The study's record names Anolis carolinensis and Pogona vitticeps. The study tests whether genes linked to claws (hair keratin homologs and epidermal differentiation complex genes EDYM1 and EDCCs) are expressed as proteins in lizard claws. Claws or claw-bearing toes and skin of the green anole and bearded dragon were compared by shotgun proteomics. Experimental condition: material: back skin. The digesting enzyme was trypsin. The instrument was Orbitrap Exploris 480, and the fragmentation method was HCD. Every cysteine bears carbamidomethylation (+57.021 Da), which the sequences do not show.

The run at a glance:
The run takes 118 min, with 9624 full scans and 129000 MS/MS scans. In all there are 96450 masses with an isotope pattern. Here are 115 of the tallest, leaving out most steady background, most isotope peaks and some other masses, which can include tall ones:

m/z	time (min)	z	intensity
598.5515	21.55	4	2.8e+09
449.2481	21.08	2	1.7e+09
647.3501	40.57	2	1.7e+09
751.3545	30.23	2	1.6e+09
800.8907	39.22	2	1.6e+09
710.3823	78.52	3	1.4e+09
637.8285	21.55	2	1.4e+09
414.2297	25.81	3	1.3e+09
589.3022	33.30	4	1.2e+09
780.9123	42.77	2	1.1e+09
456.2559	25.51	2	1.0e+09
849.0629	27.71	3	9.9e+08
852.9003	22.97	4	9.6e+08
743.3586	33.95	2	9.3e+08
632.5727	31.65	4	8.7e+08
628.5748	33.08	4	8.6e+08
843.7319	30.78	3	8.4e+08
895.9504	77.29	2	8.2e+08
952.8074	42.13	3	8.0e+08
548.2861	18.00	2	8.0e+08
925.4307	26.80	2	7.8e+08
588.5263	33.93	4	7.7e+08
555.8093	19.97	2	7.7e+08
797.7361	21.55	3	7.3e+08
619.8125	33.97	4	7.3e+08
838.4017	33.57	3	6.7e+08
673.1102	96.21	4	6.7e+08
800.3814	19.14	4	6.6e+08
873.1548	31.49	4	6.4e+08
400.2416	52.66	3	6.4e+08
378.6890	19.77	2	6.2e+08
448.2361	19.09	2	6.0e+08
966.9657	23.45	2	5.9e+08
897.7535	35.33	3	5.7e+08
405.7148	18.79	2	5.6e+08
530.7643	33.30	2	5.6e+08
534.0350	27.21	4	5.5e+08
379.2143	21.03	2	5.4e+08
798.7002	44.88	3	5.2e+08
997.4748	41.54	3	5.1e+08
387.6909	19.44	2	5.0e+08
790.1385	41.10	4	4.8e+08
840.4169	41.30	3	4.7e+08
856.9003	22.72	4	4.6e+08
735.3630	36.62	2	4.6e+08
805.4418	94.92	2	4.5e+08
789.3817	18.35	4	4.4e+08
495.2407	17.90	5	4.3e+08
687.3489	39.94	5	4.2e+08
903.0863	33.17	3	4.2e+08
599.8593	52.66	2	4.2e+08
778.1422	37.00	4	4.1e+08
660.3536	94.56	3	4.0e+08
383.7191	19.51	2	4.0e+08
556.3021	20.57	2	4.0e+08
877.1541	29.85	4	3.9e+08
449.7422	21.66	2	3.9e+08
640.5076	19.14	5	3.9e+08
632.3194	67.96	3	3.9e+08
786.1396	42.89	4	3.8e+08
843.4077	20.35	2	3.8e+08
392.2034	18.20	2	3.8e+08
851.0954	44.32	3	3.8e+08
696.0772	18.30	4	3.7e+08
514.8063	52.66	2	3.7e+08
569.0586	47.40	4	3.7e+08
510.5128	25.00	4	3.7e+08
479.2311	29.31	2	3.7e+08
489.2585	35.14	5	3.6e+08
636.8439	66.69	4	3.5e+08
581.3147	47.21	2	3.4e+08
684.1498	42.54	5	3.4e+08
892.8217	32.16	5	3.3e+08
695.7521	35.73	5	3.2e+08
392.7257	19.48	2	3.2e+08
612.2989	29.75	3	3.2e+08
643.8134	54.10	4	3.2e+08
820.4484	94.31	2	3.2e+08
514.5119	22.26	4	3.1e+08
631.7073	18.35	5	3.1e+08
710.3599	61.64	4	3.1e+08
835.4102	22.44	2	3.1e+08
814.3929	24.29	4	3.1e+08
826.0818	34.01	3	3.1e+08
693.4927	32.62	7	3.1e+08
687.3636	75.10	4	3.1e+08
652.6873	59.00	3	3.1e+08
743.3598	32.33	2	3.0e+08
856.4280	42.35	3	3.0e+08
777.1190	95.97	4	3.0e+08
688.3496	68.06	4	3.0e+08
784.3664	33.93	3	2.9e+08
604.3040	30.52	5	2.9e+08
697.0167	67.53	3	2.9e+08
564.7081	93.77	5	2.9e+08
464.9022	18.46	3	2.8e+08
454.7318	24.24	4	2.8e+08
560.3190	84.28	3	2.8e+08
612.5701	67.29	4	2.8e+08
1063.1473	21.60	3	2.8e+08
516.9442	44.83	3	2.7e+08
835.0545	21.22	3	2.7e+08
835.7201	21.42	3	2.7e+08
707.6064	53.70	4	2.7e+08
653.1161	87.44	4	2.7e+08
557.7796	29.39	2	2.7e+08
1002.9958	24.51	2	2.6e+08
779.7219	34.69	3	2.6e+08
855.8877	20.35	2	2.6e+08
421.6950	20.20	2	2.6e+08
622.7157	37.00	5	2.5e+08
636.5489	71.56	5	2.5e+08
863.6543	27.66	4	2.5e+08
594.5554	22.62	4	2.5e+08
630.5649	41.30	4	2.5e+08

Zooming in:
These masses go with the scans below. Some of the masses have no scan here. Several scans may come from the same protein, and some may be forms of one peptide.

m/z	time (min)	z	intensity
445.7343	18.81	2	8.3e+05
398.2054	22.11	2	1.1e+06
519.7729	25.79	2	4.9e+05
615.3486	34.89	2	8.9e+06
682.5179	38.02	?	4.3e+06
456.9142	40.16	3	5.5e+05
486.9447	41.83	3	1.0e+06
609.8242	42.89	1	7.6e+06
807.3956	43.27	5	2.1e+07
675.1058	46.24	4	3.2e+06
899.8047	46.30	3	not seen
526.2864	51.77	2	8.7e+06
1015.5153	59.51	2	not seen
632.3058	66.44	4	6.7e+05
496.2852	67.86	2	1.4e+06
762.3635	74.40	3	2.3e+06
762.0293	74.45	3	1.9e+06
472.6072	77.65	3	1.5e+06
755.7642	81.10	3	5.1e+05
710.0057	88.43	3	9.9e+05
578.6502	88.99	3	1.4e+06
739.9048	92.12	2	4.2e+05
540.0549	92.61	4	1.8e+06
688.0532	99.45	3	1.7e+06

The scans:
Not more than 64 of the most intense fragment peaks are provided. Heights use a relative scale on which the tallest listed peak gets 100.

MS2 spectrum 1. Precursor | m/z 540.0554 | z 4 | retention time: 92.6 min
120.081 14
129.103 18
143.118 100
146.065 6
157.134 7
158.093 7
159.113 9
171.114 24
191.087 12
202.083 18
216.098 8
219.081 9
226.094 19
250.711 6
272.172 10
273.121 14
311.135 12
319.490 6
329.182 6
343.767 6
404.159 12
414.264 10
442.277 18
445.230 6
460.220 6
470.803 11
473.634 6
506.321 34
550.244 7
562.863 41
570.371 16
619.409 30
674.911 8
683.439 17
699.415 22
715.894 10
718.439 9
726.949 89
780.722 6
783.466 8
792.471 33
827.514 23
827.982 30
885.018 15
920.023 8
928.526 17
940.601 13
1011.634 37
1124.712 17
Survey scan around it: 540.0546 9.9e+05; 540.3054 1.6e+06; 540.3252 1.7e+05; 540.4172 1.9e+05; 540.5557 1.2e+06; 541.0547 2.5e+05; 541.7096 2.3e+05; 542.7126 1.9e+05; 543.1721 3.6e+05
What it could be:
1. GLMSNAMSQLIALKEKGLPR (confidence 0.99)
Source protein: Plakophilin-1 (PKP1, A0A6J0SNS3)
Fragment annotation: 272.172 -> y2; 442.277 -> y4; 570.371 -> y5; 699.415 -> y6; 827.514 -> y7; 414.264 -> y7^2+; 940.601 -> y8; 470.803 -> y8^2+; 1011.634 -> y9; 506.321 -> y9^2+; 1124.712 -> y10; 562.863 -> y10^2+; 619.409 -> y11^2+; 683.439 -> y12^2+; 726.949 -> y13^2+; 792.471 -> y14^2+; 827.982 -> y15^2+; 885.018 -> y16^2+; 928.526 -> y17^2+; 171.114 -> b2; 158.093 -> y1-17; 674.911 -> y12-17^2+; 718.439 -> y13-17^2+; 783.466 -> y14-18^2+; 920.023 -> y17-17^2+; 143.118 -> a2; 191.087 -> internal MS-28; 202.083 -> internal SN; 216.098 -> internal SQ; 219.081 -> internal MS; 273.121 -> internal SNA; 329.182 -> internal SQL; 404.159 -> internal MSNA

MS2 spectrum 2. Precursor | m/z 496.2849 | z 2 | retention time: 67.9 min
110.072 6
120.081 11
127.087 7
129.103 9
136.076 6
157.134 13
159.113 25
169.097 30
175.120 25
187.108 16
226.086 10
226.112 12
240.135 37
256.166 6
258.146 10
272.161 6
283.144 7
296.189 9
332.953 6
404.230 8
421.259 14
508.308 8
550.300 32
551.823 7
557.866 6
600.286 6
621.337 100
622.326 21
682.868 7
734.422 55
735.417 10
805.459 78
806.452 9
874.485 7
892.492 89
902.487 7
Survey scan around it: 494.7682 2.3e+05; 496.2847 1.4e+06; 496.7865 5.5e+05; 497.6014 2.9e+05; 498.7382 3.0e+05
What it could be:
1. VSALAEFVR (confidence 0.99)
Source protein: Protein CutA isoform X1 (CUTA, A0ABM5FF83)
Fragment annotation: 175.120 -> y1; 421.259 -> y3; 550.300 -> y4; 621.337 -> y5; 734.422 -> y6; 805.459 -> y7; 892.492 -> y8; 187.108 -> b2; 258.146 -> b3; 404.230 -> y3-17; 874.485 -> y8-18; 169.097 -> b2-18; 240.135 -> b3-18; 159.113 -> a2; 256.166 -> internal ALA; 272.161 -> internal SAL; 120.081 -> imm. F

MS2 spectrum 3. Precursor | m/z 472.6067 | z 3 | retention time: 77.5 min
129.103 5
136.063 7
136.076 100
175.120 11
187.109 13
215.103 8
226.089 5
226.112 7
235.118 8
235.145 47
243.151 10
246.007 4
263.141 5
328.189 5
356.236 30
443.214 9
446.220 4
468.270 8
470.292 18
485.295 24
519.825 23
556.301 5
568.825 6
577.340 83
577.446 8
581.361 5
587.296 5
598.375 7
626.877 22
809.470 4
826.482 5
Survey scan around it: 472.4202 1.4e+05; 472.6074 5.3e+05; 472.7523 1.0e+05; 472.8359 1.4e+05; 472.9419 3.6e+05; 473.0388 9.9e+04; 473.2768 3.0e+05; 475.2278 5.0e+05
What it could be:
1. YVDVIDILPGRR (confidence 0.99)
Source protein: Inactive ADP-ribosyltransferase ARH2 (ADPRHL1, A0A6J0SX42)
Fragment annotation: 175.120 -> y1; 485.295 -> y4; 243.151 -> y4^2+; 598.375 -> y5; 356.236 -> y6^2+; 826.482 -> y7; 470.292 -> y8^2+; 519.825 -> y9^2+; 577.340 -> y10^2+; 626.877 -> y11^2+; 263.141 -> b2; 468.270 -> y4-17; 581.361 -> y5-17; 809.470 -> y7-17; 568.825 -> y10-17^2+; 235.145 -> a2; 187.109 -> internal VD-28; 215.103 -> internal VD; 328.189 -> internal DVI; 443.214 -> internal DVID; 136.076 -> imm. Y

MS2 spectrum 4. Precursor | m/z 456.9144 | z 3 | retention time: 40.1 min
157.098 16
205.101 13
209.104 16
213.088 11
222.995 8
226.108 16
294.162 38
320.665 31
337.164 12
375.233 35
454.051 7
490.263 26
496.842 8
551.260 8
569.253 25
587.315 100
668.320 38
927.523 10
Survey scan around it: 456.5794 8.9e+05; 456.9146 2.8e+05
What it could be:
1. TMAHQVLPDVTR as its M+1 isotope (confidence 0.99)
Source protein: Plakophilin-1 (PKP1, A0A6J0SNS3)
Fragment annotation: 375.233 -> y3; 490.263 -> y4; 587.315 -> y5; 294.162 -> y5^2+; 927.523 -> y8; 569.253 -> b5; 668.320 -> b6; 205.101 -> a2; 209.104 -> internal AH; 213.088 -> internal PD; 337.164 -> internal AHQ

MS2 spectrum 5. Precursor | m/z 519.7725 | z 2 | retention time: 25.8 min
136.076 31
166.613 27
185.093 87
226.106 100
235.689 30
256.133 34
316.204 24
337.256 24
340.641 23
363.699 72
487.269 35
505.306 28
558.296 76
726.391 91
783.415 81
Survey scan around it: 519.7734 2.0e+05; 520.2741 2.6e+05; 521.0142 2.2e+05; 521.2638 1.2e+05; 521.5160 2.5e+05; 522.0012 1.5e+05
What it could be:
1. [Acetyl]-AAAGPAAGASPR (confidence 0.90)
Source protein: N-acylneuraminate cytidylyltransferase (CMAS, A0A6J0VDE1)
Fragment annotation: 487.269 -> y5; 558.296 -> y6; 726.391 -> y8; 363.699 -> y8^2+; 783.415 -> y9; 185.093 -> b2; 256.133 -> b3

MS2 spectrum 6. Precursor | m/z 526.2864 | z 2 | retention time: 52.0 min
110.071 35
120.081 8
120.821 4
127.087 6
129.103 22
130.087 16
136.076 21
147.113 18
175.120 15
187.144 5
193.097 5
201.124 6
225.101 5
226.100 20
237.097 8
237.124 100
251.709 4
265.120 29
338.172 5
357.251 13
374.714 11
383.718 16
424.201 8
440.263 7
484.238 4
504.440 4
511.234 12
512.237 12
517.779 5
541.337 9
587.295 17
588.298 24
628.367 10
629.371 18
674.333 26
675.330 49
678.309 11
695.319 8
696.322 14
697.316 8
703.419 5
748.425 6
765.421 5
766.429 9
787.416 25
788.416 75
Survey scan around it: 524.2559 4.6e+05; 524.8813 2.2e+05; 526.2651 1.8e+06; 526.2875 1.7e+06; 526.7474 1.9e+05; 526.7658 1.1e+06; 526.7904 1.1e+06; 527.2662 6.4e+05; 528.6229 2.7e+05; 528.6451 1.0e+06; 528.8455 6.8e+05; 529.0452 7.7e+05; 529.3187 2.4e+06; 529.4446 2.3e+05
What it could be:
1. [Acetyl]-MLHSPSPLK (confidence 0.85)
Source protein: Plakophilin-1 (PKP1, A0A6J0SNS3)
Fragment annotation: 147.113 -> y1; 357.251 -> y3; 541.337 -> y5; 628.367 -> y6; 765.421 -> y7; 424.201 -> b3; 511.234 -> b4; 695.319 -> b6; 129.103 -> y1-18; 130.087 -> y1-17; 517.779 -> p-17^2+; 110.071 -> imm. H

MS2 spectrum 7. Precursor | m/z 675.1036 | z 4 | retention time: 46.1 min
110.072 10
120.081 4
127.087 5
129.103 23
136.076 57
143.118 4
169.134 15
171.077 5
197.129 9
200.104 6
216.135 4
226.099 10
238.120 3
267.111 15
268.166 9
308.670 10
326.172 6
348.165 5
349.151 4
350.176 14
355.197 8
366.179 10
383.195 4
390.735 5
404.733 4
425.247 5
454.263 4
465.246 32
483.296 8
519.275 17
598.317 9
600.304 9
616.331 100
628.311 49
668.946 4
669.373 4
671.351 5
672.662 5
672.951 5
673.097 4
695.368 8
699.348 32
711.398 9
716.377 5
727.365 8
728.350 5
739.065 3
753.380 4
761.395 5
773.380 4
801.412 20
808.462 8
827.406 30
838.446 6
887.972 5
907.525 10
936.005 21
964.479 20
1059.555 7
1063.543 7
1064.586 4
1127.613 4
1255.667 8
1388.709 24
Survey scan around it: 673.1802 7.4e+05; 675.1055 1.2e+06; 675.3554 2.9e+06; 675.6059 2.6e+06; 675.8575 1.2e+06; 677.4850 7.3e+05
What it could be:
1. HEVVYAQPVASKPDIVYGQPPSTSK (confidence 0.99)
Source protein: Plakophilin-1 (PKP1, A0A6J0SNS3)
Fragment annotation: 519.275 -> y5; 616.331 -> y6; 308.670 -> y6^2+; 801.412 -> y8; 964.479 -> y9; 1063.543 -> y10; 1388.709 -> y13; 936.005 -> y18^2+; 267.111 -> b2; 366.179 -> b3; 465.246 -> b4; 628.311 -> b5; 699.348 -> b6; 350.176 -> b6^2+; 827.406 -> b7; 761.395 -> b14^2+; 129.103 -> y1-18; 216.135 -> y2-18; 598.317 -> y6-18; 727.365 -> y7-17; 348.165 -> b3-18; 695.368 -> b13-17^2+; 671.351 -> a6; 169.134 -> internal PV-28; 197.129 -> internal PV; 200.104 -> internal AQ; 268.166 -> internal PVA; 326.172 -> internal PDI; 349.151 -> internal YGQ; 355.197 -> internal PVAS; 383.195 -> internal PPST; 483.296 -> internal PVASK; 110.072 -> imm. H; 136.076 -> imm. Y

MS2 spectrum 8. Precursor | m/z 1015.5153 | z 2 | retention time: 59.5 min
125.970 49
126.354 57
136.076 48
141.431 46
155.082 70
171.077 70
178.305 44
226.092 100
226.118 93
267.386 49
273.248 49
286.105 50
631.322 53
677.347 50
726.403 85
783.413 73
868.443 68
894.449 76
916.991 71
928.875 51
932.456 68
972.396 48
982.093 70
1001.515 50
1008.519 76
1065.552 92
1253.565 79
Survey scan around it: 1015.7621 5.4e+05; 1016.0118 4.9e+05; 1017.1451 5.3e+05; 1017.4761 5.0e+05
What it could be: unidentified

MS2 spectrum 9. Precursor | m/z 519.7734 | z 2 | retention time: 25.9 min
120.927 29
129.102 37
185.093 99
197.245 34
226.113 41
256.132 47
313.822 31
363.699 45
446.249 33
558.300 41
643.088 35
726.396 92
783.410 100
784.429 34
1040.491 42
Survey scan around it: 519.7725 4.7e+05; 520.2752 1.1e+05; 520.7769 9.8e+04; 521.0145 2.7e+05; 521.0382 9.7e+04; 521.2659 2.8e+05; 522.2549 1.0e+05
The same precursor as scan 5 and at about the same time. Recurring here: that scan's b2, b3, y6, y8, y8^2+ and y9.
What it could be:
1. [Acetyl]-AAAGPAAGASPR (confidence 0.90)
Source protein: N-acylneuraminate cytidylyltransferase (CMAS, A0A6J0VDE1)
Fragment annotation: 558.300 -> y6; 726.396 -> y8; 363.699 -> y8^2+; 783.410 -> y9; 185.093 -> b2; 256.132 -> b3

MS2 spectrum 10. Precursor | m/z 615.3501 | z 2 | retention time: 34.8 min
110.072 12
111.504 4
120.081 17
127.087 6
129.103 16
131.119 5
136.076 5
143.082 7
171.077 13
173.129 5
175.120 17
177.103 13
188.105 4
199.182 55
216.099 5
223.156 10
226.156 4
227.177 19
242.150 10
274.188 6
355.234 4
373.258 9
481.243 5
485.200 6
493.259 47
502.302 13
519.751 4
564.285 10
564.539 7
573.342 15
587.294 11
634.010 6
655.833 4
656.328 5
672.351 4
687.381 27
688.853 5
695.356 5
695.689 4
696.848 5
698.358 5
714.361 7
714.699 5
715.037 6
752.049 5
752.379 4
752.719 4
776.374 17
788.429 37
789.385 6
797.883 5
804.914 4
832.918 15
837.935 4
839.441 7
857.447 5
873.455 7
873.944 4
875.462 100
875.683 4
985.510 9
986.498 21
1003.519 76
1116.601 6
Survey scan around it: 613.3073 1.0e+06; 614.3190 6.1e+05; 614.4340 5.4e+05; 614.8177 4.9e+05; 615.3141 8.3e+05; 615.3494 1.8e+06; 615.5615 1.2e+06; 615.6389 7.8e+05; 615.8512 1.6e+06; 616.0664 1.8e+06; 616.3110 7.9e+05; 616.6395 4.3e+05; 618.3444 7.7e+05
What it could be:
1. LLQSTNAEVVR (confidence 0.99)
Source protein: Plakophilin-1 (PKP1, A0A6J0SNS3)
Fragment annotation: 175.120 -> y1; 274.188 -> y2; 373.258 -> y3; 502.302 -> y4; 573.342 -> y5; 687.381 -> y6; 788.429 -> y7; 875.462 -> y8; 1003.519 -> y9; 1116.601 -> y10; 227.177 -> b2; 355.234 -> b3; 857.447 -> b8; 985.510 -> y9-18; 986.498 -> y9-17; 493.259 -> y9-18^2+; 839.441 -> b8-18; 199.182 -> a2; 188.105 -> internal QS-28; 216.099 -> internal QS; 242.150 -> internal LQ

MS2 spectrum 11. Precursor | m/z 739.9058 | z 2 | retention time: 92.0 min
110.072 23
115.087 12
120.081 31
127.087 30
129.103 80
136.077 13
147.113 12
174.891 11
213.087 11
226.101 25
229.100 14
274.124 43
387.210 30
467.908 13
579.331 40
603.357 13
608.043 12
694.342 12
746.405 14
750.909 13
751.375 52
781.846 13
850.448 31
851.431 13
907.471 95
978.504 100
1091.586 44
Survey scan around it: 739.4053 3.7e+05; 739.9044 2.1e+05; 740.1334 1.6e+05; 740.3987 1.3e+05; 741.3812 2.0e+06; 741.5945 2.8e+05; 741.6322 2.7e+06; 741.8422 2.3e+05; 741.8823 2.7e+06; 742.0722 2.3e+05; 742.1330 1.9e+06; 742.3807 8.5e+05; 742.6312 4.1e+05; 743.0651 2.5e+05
What it could be:
1. AAMLLAGVGDALGYR as its M+1 isotope (confidence 0.90)
Source protein: Inactive ADP-ribosyltransferase ARH2 (ADPRHL1, A0A6J0SX42)
Fragment annotation: 579.331 -> y5; 694.342 -> y6; 751.375 -> y7; 850.448 -> y8; 907.471 -> y9; 978.504 -> y10; 1091.586 -> y11; 274.124 -> b3; 387.210 -> b4; 115.087 -> a2; 136.077 -> imm. Y

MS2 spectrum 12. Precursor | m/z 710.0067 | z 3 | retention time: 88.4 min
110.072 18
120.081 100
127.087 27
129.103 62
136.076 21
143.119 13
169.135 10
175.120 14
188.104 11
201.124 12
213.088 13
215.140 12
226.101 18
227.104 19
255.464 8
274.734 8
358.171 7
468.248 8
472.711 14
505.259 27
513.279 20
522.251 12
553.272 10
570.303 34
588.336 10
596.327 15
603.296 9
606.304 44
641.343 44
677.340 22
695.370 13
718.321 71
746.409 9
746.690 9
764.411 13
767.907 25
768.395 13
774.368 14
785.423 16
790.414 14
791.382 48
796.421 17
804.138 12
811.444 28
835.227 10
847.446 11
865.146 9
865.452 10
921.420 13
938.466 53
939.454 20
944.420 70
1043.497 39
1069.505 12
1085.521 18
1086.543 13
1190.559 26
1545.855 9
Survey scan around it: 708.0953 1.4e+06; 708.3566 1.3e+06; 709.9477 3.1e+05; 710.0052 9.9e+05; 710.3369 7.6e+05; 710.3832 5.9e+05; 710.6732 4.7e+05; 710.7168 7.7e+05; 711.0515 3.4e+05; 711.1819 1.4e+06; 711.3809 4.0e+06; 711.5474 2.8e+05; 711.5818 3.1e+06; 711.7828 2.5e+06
What it could be:
1. SREMVDPEVFFNATGCLR (confidence 0.99)
Source protein: Plakophilin-1 (PKP1, A0A6J0SNS3)
Fragment annotation: 175.120 -> y1; 505.259 -> y4; 606.304 -> y5; 677.340 -> y6; 791.382 -> y7; 938.466 -> y8; 1085.521 -> y9; 603.296 -> b5; 718.321 -> b6; 944.420 -> b8; 472.711 -> b8^2+; 1043.497 -> b9; 522.251 -> b9^2+; 1190.559 -> b10; 774.368 -> y7-17; 921.420 -> y8-17; 213.088 -> internal DP; 227.104 -> internal PE; 120.081 -> imm. F

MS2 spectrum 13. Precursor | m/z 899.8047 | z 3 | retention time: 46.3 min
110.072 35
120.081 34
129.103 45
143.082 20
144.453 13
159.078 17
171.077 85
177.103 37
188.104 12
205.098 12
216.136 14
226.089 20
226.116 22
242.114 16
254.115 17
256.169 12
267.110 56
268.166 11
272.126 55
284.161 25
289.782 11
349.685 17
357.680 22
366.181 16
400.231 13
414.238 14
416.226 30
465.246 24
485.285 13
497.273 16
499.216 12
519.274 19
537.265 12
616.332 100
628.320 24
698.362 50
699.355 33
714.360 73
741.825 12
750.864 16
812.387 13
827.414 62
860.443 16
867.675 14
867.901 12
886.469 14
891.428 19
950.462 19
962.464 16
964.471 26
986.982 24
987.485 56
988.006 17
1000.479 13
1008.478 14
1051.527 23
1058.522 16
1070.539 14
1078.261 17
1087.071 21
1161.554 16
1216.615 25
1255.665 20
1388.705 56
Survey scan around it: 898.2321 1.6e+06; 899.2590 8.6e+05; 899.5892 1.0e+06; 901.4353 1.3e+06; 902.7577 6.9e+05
Same neutral mass as scan 7, in a different charge state and at about the same time. Shared peaks include that scan's b4, b5, b6, b7, y5, y6, y9 and y13.
What it could be:
1. HEVVYAQPVASKPDIVYGQPPSTSK (confidence 0.90)
Source protein: Plakophilin-1 (PKP1, A0A6J0SNS3)
Fragment annotation: 519.274 -> y5; 616.332 -> y6; 964.471 -> y9; 1388.705 -> y13; 267.110 -> b2; 366.181 -> b3; 465.246 -> b4; 628.320 -> b5; 699.355 -> b6; 827.414 -> b7; 129.103 -> y1-18; 216.136 -> y2-18; 268.166 -> internal PVA; 110.072 -> imm. H

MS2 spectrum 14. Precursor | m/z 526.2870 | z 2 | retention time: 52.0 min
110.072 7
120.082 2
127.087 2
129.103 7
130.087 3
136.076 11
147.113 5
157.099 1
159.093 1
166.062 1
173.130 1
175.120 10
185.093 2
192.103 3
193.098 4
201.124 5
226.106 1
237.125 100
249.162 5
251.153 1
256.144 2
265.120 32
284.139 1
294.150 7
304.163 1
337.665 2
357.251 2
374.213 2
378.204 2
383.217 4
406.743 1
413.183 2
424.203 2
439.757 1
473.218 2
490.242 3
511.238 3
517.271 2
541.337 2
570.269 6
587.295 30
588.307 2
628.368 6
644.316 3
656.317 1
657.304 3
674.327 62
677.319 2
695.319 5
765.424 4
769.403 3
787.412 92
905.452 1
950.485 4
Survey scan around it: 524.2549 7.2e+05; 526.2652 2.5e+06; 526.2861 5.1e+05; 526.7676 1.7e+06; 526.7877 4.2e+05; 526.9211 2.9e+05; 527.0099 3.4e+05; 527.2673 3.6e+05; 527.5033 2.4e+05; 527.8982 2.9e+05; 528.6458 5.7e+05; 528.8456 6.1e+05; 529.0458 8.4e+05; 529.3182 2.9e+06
Same precursor as scan 6 and at about the same time. Shared peaks include scan 6's b3, b4, b6, y1, y3, y5, y6 and y7.
What it could be:
1. [Acetyl]-MLHSPSPLK (confidence 0.90)
Source protein: Plakophilin-1 (PKP1, A0A6J0SNS3)
Fragment annotation: 147.113 -> y1; 357.251 -> y3; 541.337 -> y5; 628.368 -> y6; 765.424 -> y7; 383.217 -> y7^2+; 439.757 -> y8^2+; 424.203 -> b3; 511.238 -> b4; 695.319 -> b6; 905.452 -> b8; 129.103 -> y1-18; 130.087 -> y1-17; 374.213 -> y7-18^2+; 677.319 -> b6-18; 110.072 -> imm. H

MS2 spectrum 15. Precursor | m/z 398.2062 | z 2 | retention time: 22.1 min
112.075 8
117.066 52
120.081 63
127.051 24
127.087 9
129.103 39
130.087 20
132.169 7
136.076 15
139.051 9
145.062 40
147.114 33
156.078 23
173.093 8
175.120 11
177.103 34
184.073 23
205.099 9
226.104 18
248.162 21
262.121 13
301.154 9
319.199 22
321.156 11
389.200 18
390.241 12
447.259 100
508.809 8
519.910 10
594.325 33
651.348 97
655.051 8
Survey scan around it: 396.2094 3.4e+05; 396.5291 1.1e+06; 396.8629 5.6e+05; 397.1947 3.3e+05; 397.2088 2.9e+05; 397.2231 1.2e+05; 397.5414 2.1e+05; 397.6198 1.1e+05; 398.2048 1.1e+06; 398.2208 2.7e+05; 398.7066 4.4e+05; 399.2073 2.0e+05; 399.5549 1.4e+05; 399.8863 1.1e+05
What it could be:
1. GSGFGAATK (confidence 0.99)
Source protein: Inactive ADP-ribosyltransferase ARH2 (ADPRHL1, A0A6J0SX42)
Fragment annotation: 147.114 -> y1; 248.162 -> y2; 319.199 -> y3; 390.241 -> y4; 447.259 -> y5; 594.325 -> y6; 651.348 -> y7; 145.062 -> b2; 129.103 -> y1-18; 130.087 -> y1-17; 127.051 -> b2-18; 184.073 -> b3-18; 117.066 -> a2; 389.200 -> p-18^2+; 173.093 -> internal AT; 177.103 -> internal GF-28; 205.099 -> internal GF; 262.121 -> internal GFG; 301.154 -> internal GAAT; 120.081 -> imm. F

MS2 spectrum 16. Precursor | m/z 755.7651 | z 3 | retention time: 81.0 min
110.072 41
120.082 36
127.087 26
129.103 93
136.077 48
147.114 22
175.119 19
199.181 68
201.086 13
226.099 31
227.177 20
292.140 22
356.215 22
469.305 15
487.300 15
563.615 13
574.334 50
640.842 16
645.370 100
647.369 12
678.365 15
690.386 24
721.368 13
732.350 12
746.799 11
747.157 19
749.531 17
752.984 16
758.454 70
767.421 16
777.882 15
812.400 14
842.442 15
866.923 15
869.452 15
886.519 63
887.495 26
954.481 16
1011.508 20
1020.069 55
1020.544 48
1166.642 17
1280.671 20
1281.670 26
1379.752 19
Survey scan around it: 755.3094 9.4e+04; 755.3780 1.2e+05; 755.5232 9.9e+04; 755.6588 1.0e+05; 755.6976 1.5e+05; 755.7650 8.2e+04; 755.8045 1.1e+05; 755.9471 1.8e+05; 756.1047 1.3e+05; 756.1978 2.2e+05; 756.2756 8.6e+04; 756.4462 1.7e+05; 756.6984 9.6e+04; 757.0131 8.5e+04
What it could be:
1. LIELLRSPDENVQLASAGALR (confidence 0.99)
Source protein: Plakophilin-1 (PKP1, A0A6J0SNS3)
Fragment annotation: 175.119 -> y1; 487.300 -> y5; 574.334 -> y6; 645.370 -> y7; 758.454 -> y8; 886.519 -> y9; 842.442 -> y16^2+; 227.177 -> b2; 356.215 -> b3; 469.305 -> b4; 1166.642 -> b10; 1280.671 -> b11; 640.842 -> b11^2+; 1379.752 -> b12; 690.386 -> b12^2+; 199.181 -> a2; 1281.670 -> b11 13C

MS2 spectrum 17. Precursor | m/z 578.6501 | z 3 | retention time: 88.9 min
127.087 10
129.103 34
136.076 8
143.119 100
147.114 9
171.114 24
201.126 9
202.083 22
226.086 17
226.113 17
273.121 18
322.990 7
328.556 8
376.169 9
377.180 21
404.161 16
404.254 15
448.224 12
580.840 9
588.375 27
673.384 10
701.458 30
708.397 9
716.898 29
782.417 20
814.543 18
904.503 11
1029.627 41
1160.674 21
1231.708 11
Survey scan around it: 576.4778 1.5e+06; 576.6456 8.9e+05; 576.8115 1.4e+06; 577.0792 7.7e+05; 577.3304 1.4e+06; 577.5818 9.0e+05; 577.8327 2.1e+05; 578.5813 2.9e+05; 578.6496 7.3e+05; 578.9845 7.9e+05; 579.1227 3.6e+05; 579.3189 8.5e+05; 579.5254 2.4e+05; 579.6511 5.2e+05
Against scan 1, this peptide measures about 423.26 Da lighter. Shared peaks include that scan's b2. Moved by the same mass, divided by the ion's charge: that scan's y7 to 404.254 (y3 here), y9 to 588.375 (y5 here), y10 to 701.458 (y6 here), y14^2+ to 580.840 (y10^2+ here), y16^2+ to 673.384 (y12^2+ here).
What it could be:
1. GLMSNAMSQLIALKEK (confidence 0.99)
Source protein: Plakophilin-1 (PKP1, A0A6J0SNS3)
Fragment annotation: 147.114 -> y1; 404.254 -> y3; 588.375 -> y5; 701.458 -> y6; 814.543 -> y7; 1029.627 -> y9; 1160.674 -> y10; 580.840 -> y10^2+; 1231.708 -> y11; 673.384 -> y12^2+; 716.898 -> y13^2+; 782.417 -> y14^2+; 171.114 -> b2; 129.103 -> y1-18; 143.119 -> a2; 202.083 -> internal SN; 273.121 -> internal SNA; 404.161 -> internal MSNA

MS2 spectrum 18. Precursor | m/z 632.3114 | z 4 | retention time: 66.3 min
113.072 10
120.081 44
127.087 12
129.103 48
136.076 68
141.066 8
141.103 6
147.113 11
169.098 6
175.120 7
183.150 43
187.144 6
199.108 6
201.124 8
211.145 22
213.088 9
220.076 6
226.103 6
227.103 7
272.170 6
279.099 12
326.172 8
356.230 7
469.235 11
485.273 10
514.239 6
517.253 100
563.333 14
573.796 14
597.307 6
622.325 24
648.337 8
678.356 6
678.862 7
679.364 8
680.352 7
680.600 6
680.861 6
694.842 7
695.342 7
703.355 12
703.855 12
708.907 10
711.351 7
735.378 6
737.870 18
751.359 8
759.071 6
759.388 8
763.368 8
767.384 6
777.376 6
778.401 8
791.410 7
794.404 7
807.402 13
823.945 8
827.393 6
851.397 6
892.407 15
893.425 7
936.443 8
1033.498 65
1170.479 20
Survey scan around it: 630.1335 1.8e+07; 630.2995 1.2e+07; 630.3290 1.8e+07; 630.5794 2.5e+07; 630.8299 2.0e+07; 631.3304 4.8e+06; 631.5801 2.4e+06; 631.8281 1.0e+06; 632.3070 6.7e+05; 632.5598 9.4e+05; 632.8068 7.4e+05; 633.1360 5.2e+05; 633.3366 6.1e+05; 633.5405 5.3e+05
What it could be:
1. GGKLEYDEYDLPLPEEDYKPR (confidence 0.99)
Source protein: Plakophilin-1 (PKP1, A0A6J0SNS3)
Fragment annotation: 175.120 -> y1; 272.170 -> y2; 563.333 -> y4; 678.356 -> y5; 807.402 -> y6; 936.443 -> y7; 1033.498 -> y8; 517.253 -> y8^2+; 573.796 -> y9^2+; 622.325 -> y10^2+; 678.862 -> y11^2+; 356.230 -> b4; 485.273 -> b5; 648.337 -> b6; 763.368 -> b7; 892.407 -> b8; 113.072 -> b3-18^2+; 183.150 -> internal LP-28; 199.108 -> internal PE-28; 211.145 -> internal LP; 227.103 -> internal PE; 279.099 -> internal YD; 326.172 -> internal DLP; 136.076 -> imm. Y; 679.364 -> y11^2+ 13C

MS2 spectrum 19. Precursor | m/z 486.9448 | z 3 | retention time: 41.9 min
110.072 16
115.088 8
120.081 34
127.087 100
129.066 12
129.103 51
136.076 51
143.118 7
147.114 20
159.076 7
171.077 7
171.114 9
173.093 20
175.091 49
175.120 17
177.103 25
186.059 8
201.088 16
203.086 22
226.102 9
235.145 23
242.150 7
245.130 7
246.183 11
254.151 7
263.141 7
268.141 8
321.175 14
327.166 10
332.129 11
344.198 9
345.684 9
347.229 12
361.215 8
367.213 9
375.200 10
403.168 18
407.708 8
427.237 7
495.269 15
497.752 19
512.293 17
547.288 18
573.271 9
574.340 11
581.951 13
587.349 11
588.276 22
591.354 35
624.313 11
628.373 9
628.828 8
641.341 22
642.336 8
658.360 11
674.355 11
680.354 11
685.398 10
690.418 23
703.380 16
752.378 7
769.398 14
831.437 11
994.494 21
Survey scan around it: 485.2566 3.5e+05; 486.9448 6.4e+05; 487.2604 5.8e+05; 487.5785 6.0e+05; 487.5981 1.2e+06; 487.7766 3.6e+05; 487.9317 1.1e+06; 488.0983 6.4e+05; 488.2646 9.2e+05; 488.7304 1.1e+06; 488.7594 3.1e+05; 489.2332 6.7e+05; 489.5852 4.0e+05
What it could be:
1. QRVQEQVMLTVK (confidence 0.99)
Source protein: Plakophilin-1 (PKP1, A0A6J0SNS3)
Fragment annotation: 147.114 -> y1; 246.183 -> y2; 347.229 -> y3; 591.354 -> y5; 690.418 -> y6; 512.293 -> b4; 641.341 -> b5; 321.175 -> b5^2+; 769.398 -> b6; 129.103 -> y1-18; 268.141 -> b2-17; 367.213 -> b3-17; 495.269 -> b4-17; 624.313 -> b5-17; 752.378 -> b6-17

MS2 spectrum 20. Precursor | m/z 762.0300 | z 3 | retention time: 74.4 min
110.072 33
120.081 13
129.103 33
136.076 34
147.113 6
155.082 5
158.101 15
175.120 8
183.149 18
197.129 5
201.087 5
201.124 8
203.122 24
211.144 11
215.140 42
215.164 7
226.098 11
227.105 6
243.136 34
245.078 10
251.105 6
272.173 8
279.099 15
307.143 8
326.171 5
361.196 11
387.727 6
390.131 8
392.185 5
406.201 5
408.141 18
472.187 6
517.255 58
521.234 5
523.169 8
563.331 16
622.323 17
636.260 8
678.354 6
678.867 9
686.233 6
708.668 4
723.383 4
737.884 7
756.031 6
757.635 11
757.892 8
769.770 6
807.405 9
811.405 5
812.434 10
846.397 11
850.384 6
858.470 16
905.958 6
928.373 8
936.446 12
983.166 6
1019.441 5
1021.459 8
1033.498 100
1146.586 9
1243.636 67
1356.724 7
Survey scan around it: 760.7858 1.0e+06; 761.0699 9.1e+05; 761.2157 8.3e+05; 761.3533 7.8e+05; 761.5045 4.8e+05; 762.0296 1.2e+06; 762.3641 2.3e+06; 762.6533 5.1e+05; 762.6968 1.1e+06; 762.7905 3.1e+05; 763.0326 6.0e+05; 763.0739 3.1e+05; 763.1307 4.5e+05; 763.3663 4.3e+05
Compared with scan 18, the neutral mass is about 242.15 Da lighter. The peaks in common include that scan's y4, y5, y6, y7, y8, y8^2+, y10^2+ and y11^2+.
What it could be:
1. LEYDEYDLPLPEEDYKPR (confidence 0.99)
Source protein: Plakophilin-1 (PKP1, A0A6J0SNS3)
Fragment annotation: 175.120 -> y1; 272.173 -> y2; 563.331 -> y4; 678.354 -> y5; 807.405 -> y6; 936.446 -> y7; 1033.498 -> y8; 517.255 -> y8^2+; 1146.586 -> y9; 1243.636 -> y10; 622.323 -> y10^2+; 1356.724 -> y11; 678.867 -> y11^2+; 243.136 -> b2; 406.201 -> b3; 521.234 -> b4; 928.373 -> b7; 215.140 -> a2; 756.031 -> p-18^3+; 183.149 -> internal LP-28; 211.144 -> internal LP; 227.105 -> internal PE; 245.078 -> internal DE; 251.105 -> internal YD-28; 279.099 -> internal YD; 326.171 -> internal DLP; 390.131 -> internal EYD-18; 392.185 -> internal YDL; 408.141 -> internal EYD; 523.169 -> internal DEYD; 136.076 -> imm. Y

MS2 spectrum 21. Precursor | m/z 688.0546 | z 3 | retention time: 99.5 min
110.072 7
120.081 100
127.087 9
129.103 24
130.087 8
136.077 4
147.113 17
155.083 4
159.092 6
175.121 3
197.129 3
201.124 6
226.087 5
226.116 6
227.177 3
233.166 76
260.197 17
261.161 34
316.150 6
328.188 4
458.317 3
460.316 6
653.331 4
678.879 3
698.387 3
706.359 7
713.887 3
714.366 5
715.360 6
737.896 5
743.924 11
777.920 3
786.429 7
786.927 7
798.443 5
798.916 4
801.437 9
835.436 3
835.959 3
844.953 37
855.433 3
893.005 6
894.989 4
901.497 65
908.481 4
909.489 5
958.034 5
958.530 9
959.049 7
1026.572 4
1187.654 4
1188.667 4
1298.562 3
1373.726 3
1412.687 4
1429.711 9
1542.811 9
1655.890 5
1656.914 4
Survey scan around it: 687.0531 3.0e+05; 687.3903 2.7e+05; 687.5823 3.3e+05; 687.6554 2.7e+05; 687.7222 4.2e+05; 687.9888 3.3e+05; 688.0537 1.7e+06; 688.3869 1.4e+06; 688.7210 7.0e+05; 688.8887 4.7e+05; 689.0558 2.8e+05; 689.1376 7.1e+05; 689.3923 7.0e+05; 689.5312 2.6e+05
What it could be:
1. FLLSDLWSNRELQSILK (confidence 0.99)
Source protein: Plakophilin-1 (PKP1, A0A6J0SNS3)
Fragment annotation: 147.113 -> y1; 260.197 -> y2; 460.316 -> y4; 1187.654 -> y10; 1373.726 -> y11; 743.924 -> y12^2+; 801.437 -> y13^2+; 844.953 -> y14^2+; 901.497 -> y15^2+; 958.034 -> y16^2+; 261.161 -> b2; 737.896 -> b12^2+; 958.530 -> b16^2+; 129.103 -> y1-18; 130.087 -> y1-17; 678.879 -> y11-17^2+; 835.959 -> y14-18^2+; 233.166 -> a2; 201.124 -> internal LS; 227.177 -> internal LL; 316.150 -> internal LSD; 120.081 -> imm. F; 159.092 -> imm. W; 1188.667 -> y10 13C

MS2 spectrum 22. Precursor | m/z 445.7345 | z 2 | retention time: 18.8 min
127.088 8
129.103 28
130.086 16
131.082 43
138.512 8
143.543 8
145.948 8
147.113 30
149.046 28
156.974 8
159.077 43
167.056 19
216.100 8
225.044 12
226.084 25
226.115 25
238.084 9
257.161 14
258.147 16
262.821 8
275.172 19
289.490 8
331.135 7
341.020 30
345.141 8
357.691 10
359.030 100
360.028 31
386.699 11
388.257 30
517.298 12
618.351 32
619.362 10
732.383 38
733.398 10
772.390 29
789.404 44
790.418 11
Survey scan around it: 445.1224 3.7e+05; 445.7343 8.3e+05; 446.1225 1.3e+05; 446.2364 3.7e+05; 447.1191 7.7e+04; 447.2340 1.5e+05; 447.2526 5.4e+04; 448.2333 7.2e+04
What it could be:
1. TGNTEIQK (confidence 0.99)
Source protein: Plakophilin-1 (PKP1, A0A6J0SNS3)
Fragment annotation: 147.113 -> y1; 275.172 -> y2; 388.257 -> y3; 517.298 -> y4; 618.351 -> y5; 732.383 -> y6; 789.404 -> y7; 159.077 -> b2; 129.103 -> y1-18; 130.086 -> y1-17; 257.161 -> y2-18; 258.147 -> y2-17; 357.691 -> y6-18^2+; 772.390 -> y7-17; 386.699 -> y7-17^2+; 131.082 -> a2; 216.100 -> internal NT; 345.141 -> internal NTE

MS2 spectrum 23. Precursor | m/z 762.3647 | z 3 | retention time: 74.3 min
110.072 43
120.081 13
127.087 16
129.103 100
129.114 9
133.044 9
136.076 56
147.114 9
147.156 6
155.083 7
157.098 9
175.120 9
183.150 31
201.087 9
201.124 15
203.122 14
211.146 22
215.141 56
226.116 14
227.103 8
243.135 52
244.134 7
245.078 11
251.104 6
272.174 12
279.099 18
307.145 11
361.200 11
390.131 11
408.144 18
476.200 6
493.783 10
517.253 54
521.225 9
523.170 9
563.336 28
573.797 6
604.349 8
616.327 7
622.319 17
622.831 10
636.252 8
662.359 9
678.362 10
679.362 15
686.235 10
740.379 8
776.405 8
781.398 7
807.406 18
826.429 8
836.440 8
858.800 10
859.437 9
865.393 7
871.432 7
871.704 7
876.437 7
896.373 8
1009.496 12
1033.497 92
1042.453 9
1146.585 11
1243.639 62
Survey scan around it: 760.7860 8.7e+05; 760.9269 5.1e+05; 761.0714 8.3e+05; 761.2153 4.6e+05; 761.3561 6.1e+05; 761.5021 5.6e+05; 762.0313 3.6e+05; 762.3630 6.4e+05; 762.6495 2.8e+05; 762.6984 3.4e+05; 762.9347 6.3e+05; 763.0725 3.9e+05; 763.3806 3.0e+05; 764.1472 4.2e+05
What it could be:
1. LEYDEYDLPLPEEDYKPR as its M+1 isotope (confidence 0.99)
Source protein: Plakophilin-1 (PKP1, A0A6J0SNS3)
Fragment annotation: 175.120 -> y1; 272.174 -> y2; 563.336 -> y4; 678.362 -> y5; 807.406 -> y6; 1033.497 -> y8; 517.253 -> y8^2+; 1146.585 -> y9; 573.797 -> y9^2+; 1243.639 -> y10; 622.319 -> y10^2+; 243.135 -> b2; 521.225 -> b4; 215.141 -> a2; 183.150 -> internal LP-28; 211.146 -> internal LP; 227.103 -> internal PE; 245.078 -> internal DE; 251.104 -> internal YD-28; 279.099 -> internal YD; 390.131 -> internal EYD-18; 408.144 -> internal EYD; 523.170 -> internal DEYD; 129.114 -> imm. R; 136.076 -> imm. Y; 679.362 -> y5 13C

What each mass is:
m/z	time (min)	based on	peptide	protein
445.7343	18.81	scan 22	TGNTEIQK	PKP1
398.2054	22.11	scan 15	GSGFGAATK	ADPRHL1
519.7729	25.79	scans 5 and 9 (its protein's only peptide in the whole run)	[Acetyl]-AAAGPAAGASPR	CMAS (rests on one peptide)
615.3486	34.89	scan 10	LLQSTNAEVVR	PKP1
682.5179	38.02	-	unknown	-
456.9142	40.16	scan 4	TMAHQVLPDVTR as its M+1 isotope	PKP1
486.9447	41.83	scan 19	QRVQEQVMLTVK	PKP1
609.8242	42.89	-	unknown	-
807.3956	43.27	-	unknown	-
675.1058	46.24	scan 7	HEVVYAQPVASKPDIVYGQPPSTSK	PKP1
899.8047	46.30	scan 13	HEVVYAQPVASKPDIVYGQPPSTSK	PKP1
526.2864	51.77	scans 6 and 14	[Acetyl]-MLHSPSPLK	PKP1
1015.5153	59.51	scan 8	unknown	-
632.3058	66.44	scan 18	GGKLEYDEYDLPLPEEDYKPR	PKP1
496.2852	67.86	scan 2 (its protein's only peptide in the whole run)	VSALAEFVR	CUTA (rests on one peptide)
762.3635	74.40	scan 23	LEYDEYDLPLPEEDYKPR as its M+1 isotope	PKP1
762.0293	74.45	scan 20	LEYDEYDLPLPEEDYKPR	PKP1
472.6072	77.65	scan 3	YVDVIDILPGRR	ADPRHL1
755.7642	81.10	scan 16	LIELLRSPDENVQLASAGALR	PKP1
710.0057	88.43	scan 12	SREMVDPEVFFNATGCLR	PKP1
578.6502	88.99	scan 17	GLMSNAMSQLIALKEK	PKP1
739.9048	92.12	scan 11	AAMLLAGVGDALGYR as its M+1 isotope	ADPRHL1
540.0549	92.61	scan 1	GLMSNAMSQLIALKEKGLPR	PKP1
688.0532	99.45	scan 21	FLLSDLWSNRELQSILK	PKP1

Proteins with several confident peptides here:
- Scans 1, 4, 6, 7, 10, 12, 13, 14, 16, 17, 18, 19, 20, 21, 22 and 23: 13 peptides of Plakophilin-1 (PKP1, A0A6J0SNS3). These scans cover residues 1-9, 41-52, 224-248, 306-326, 355-362, 408-425, 511-531, 573-592, 596-606, 624-635 and 699-715 of its 739 residues.
- Scans 3, 11 and 15: 3 peptides of Inactive ADP-ribosyltransferase ARH2 (ADPRHL1, A0A6J0SX42). These scans cover residues 6-20, 87-98 and 127-135 of its 354 residues.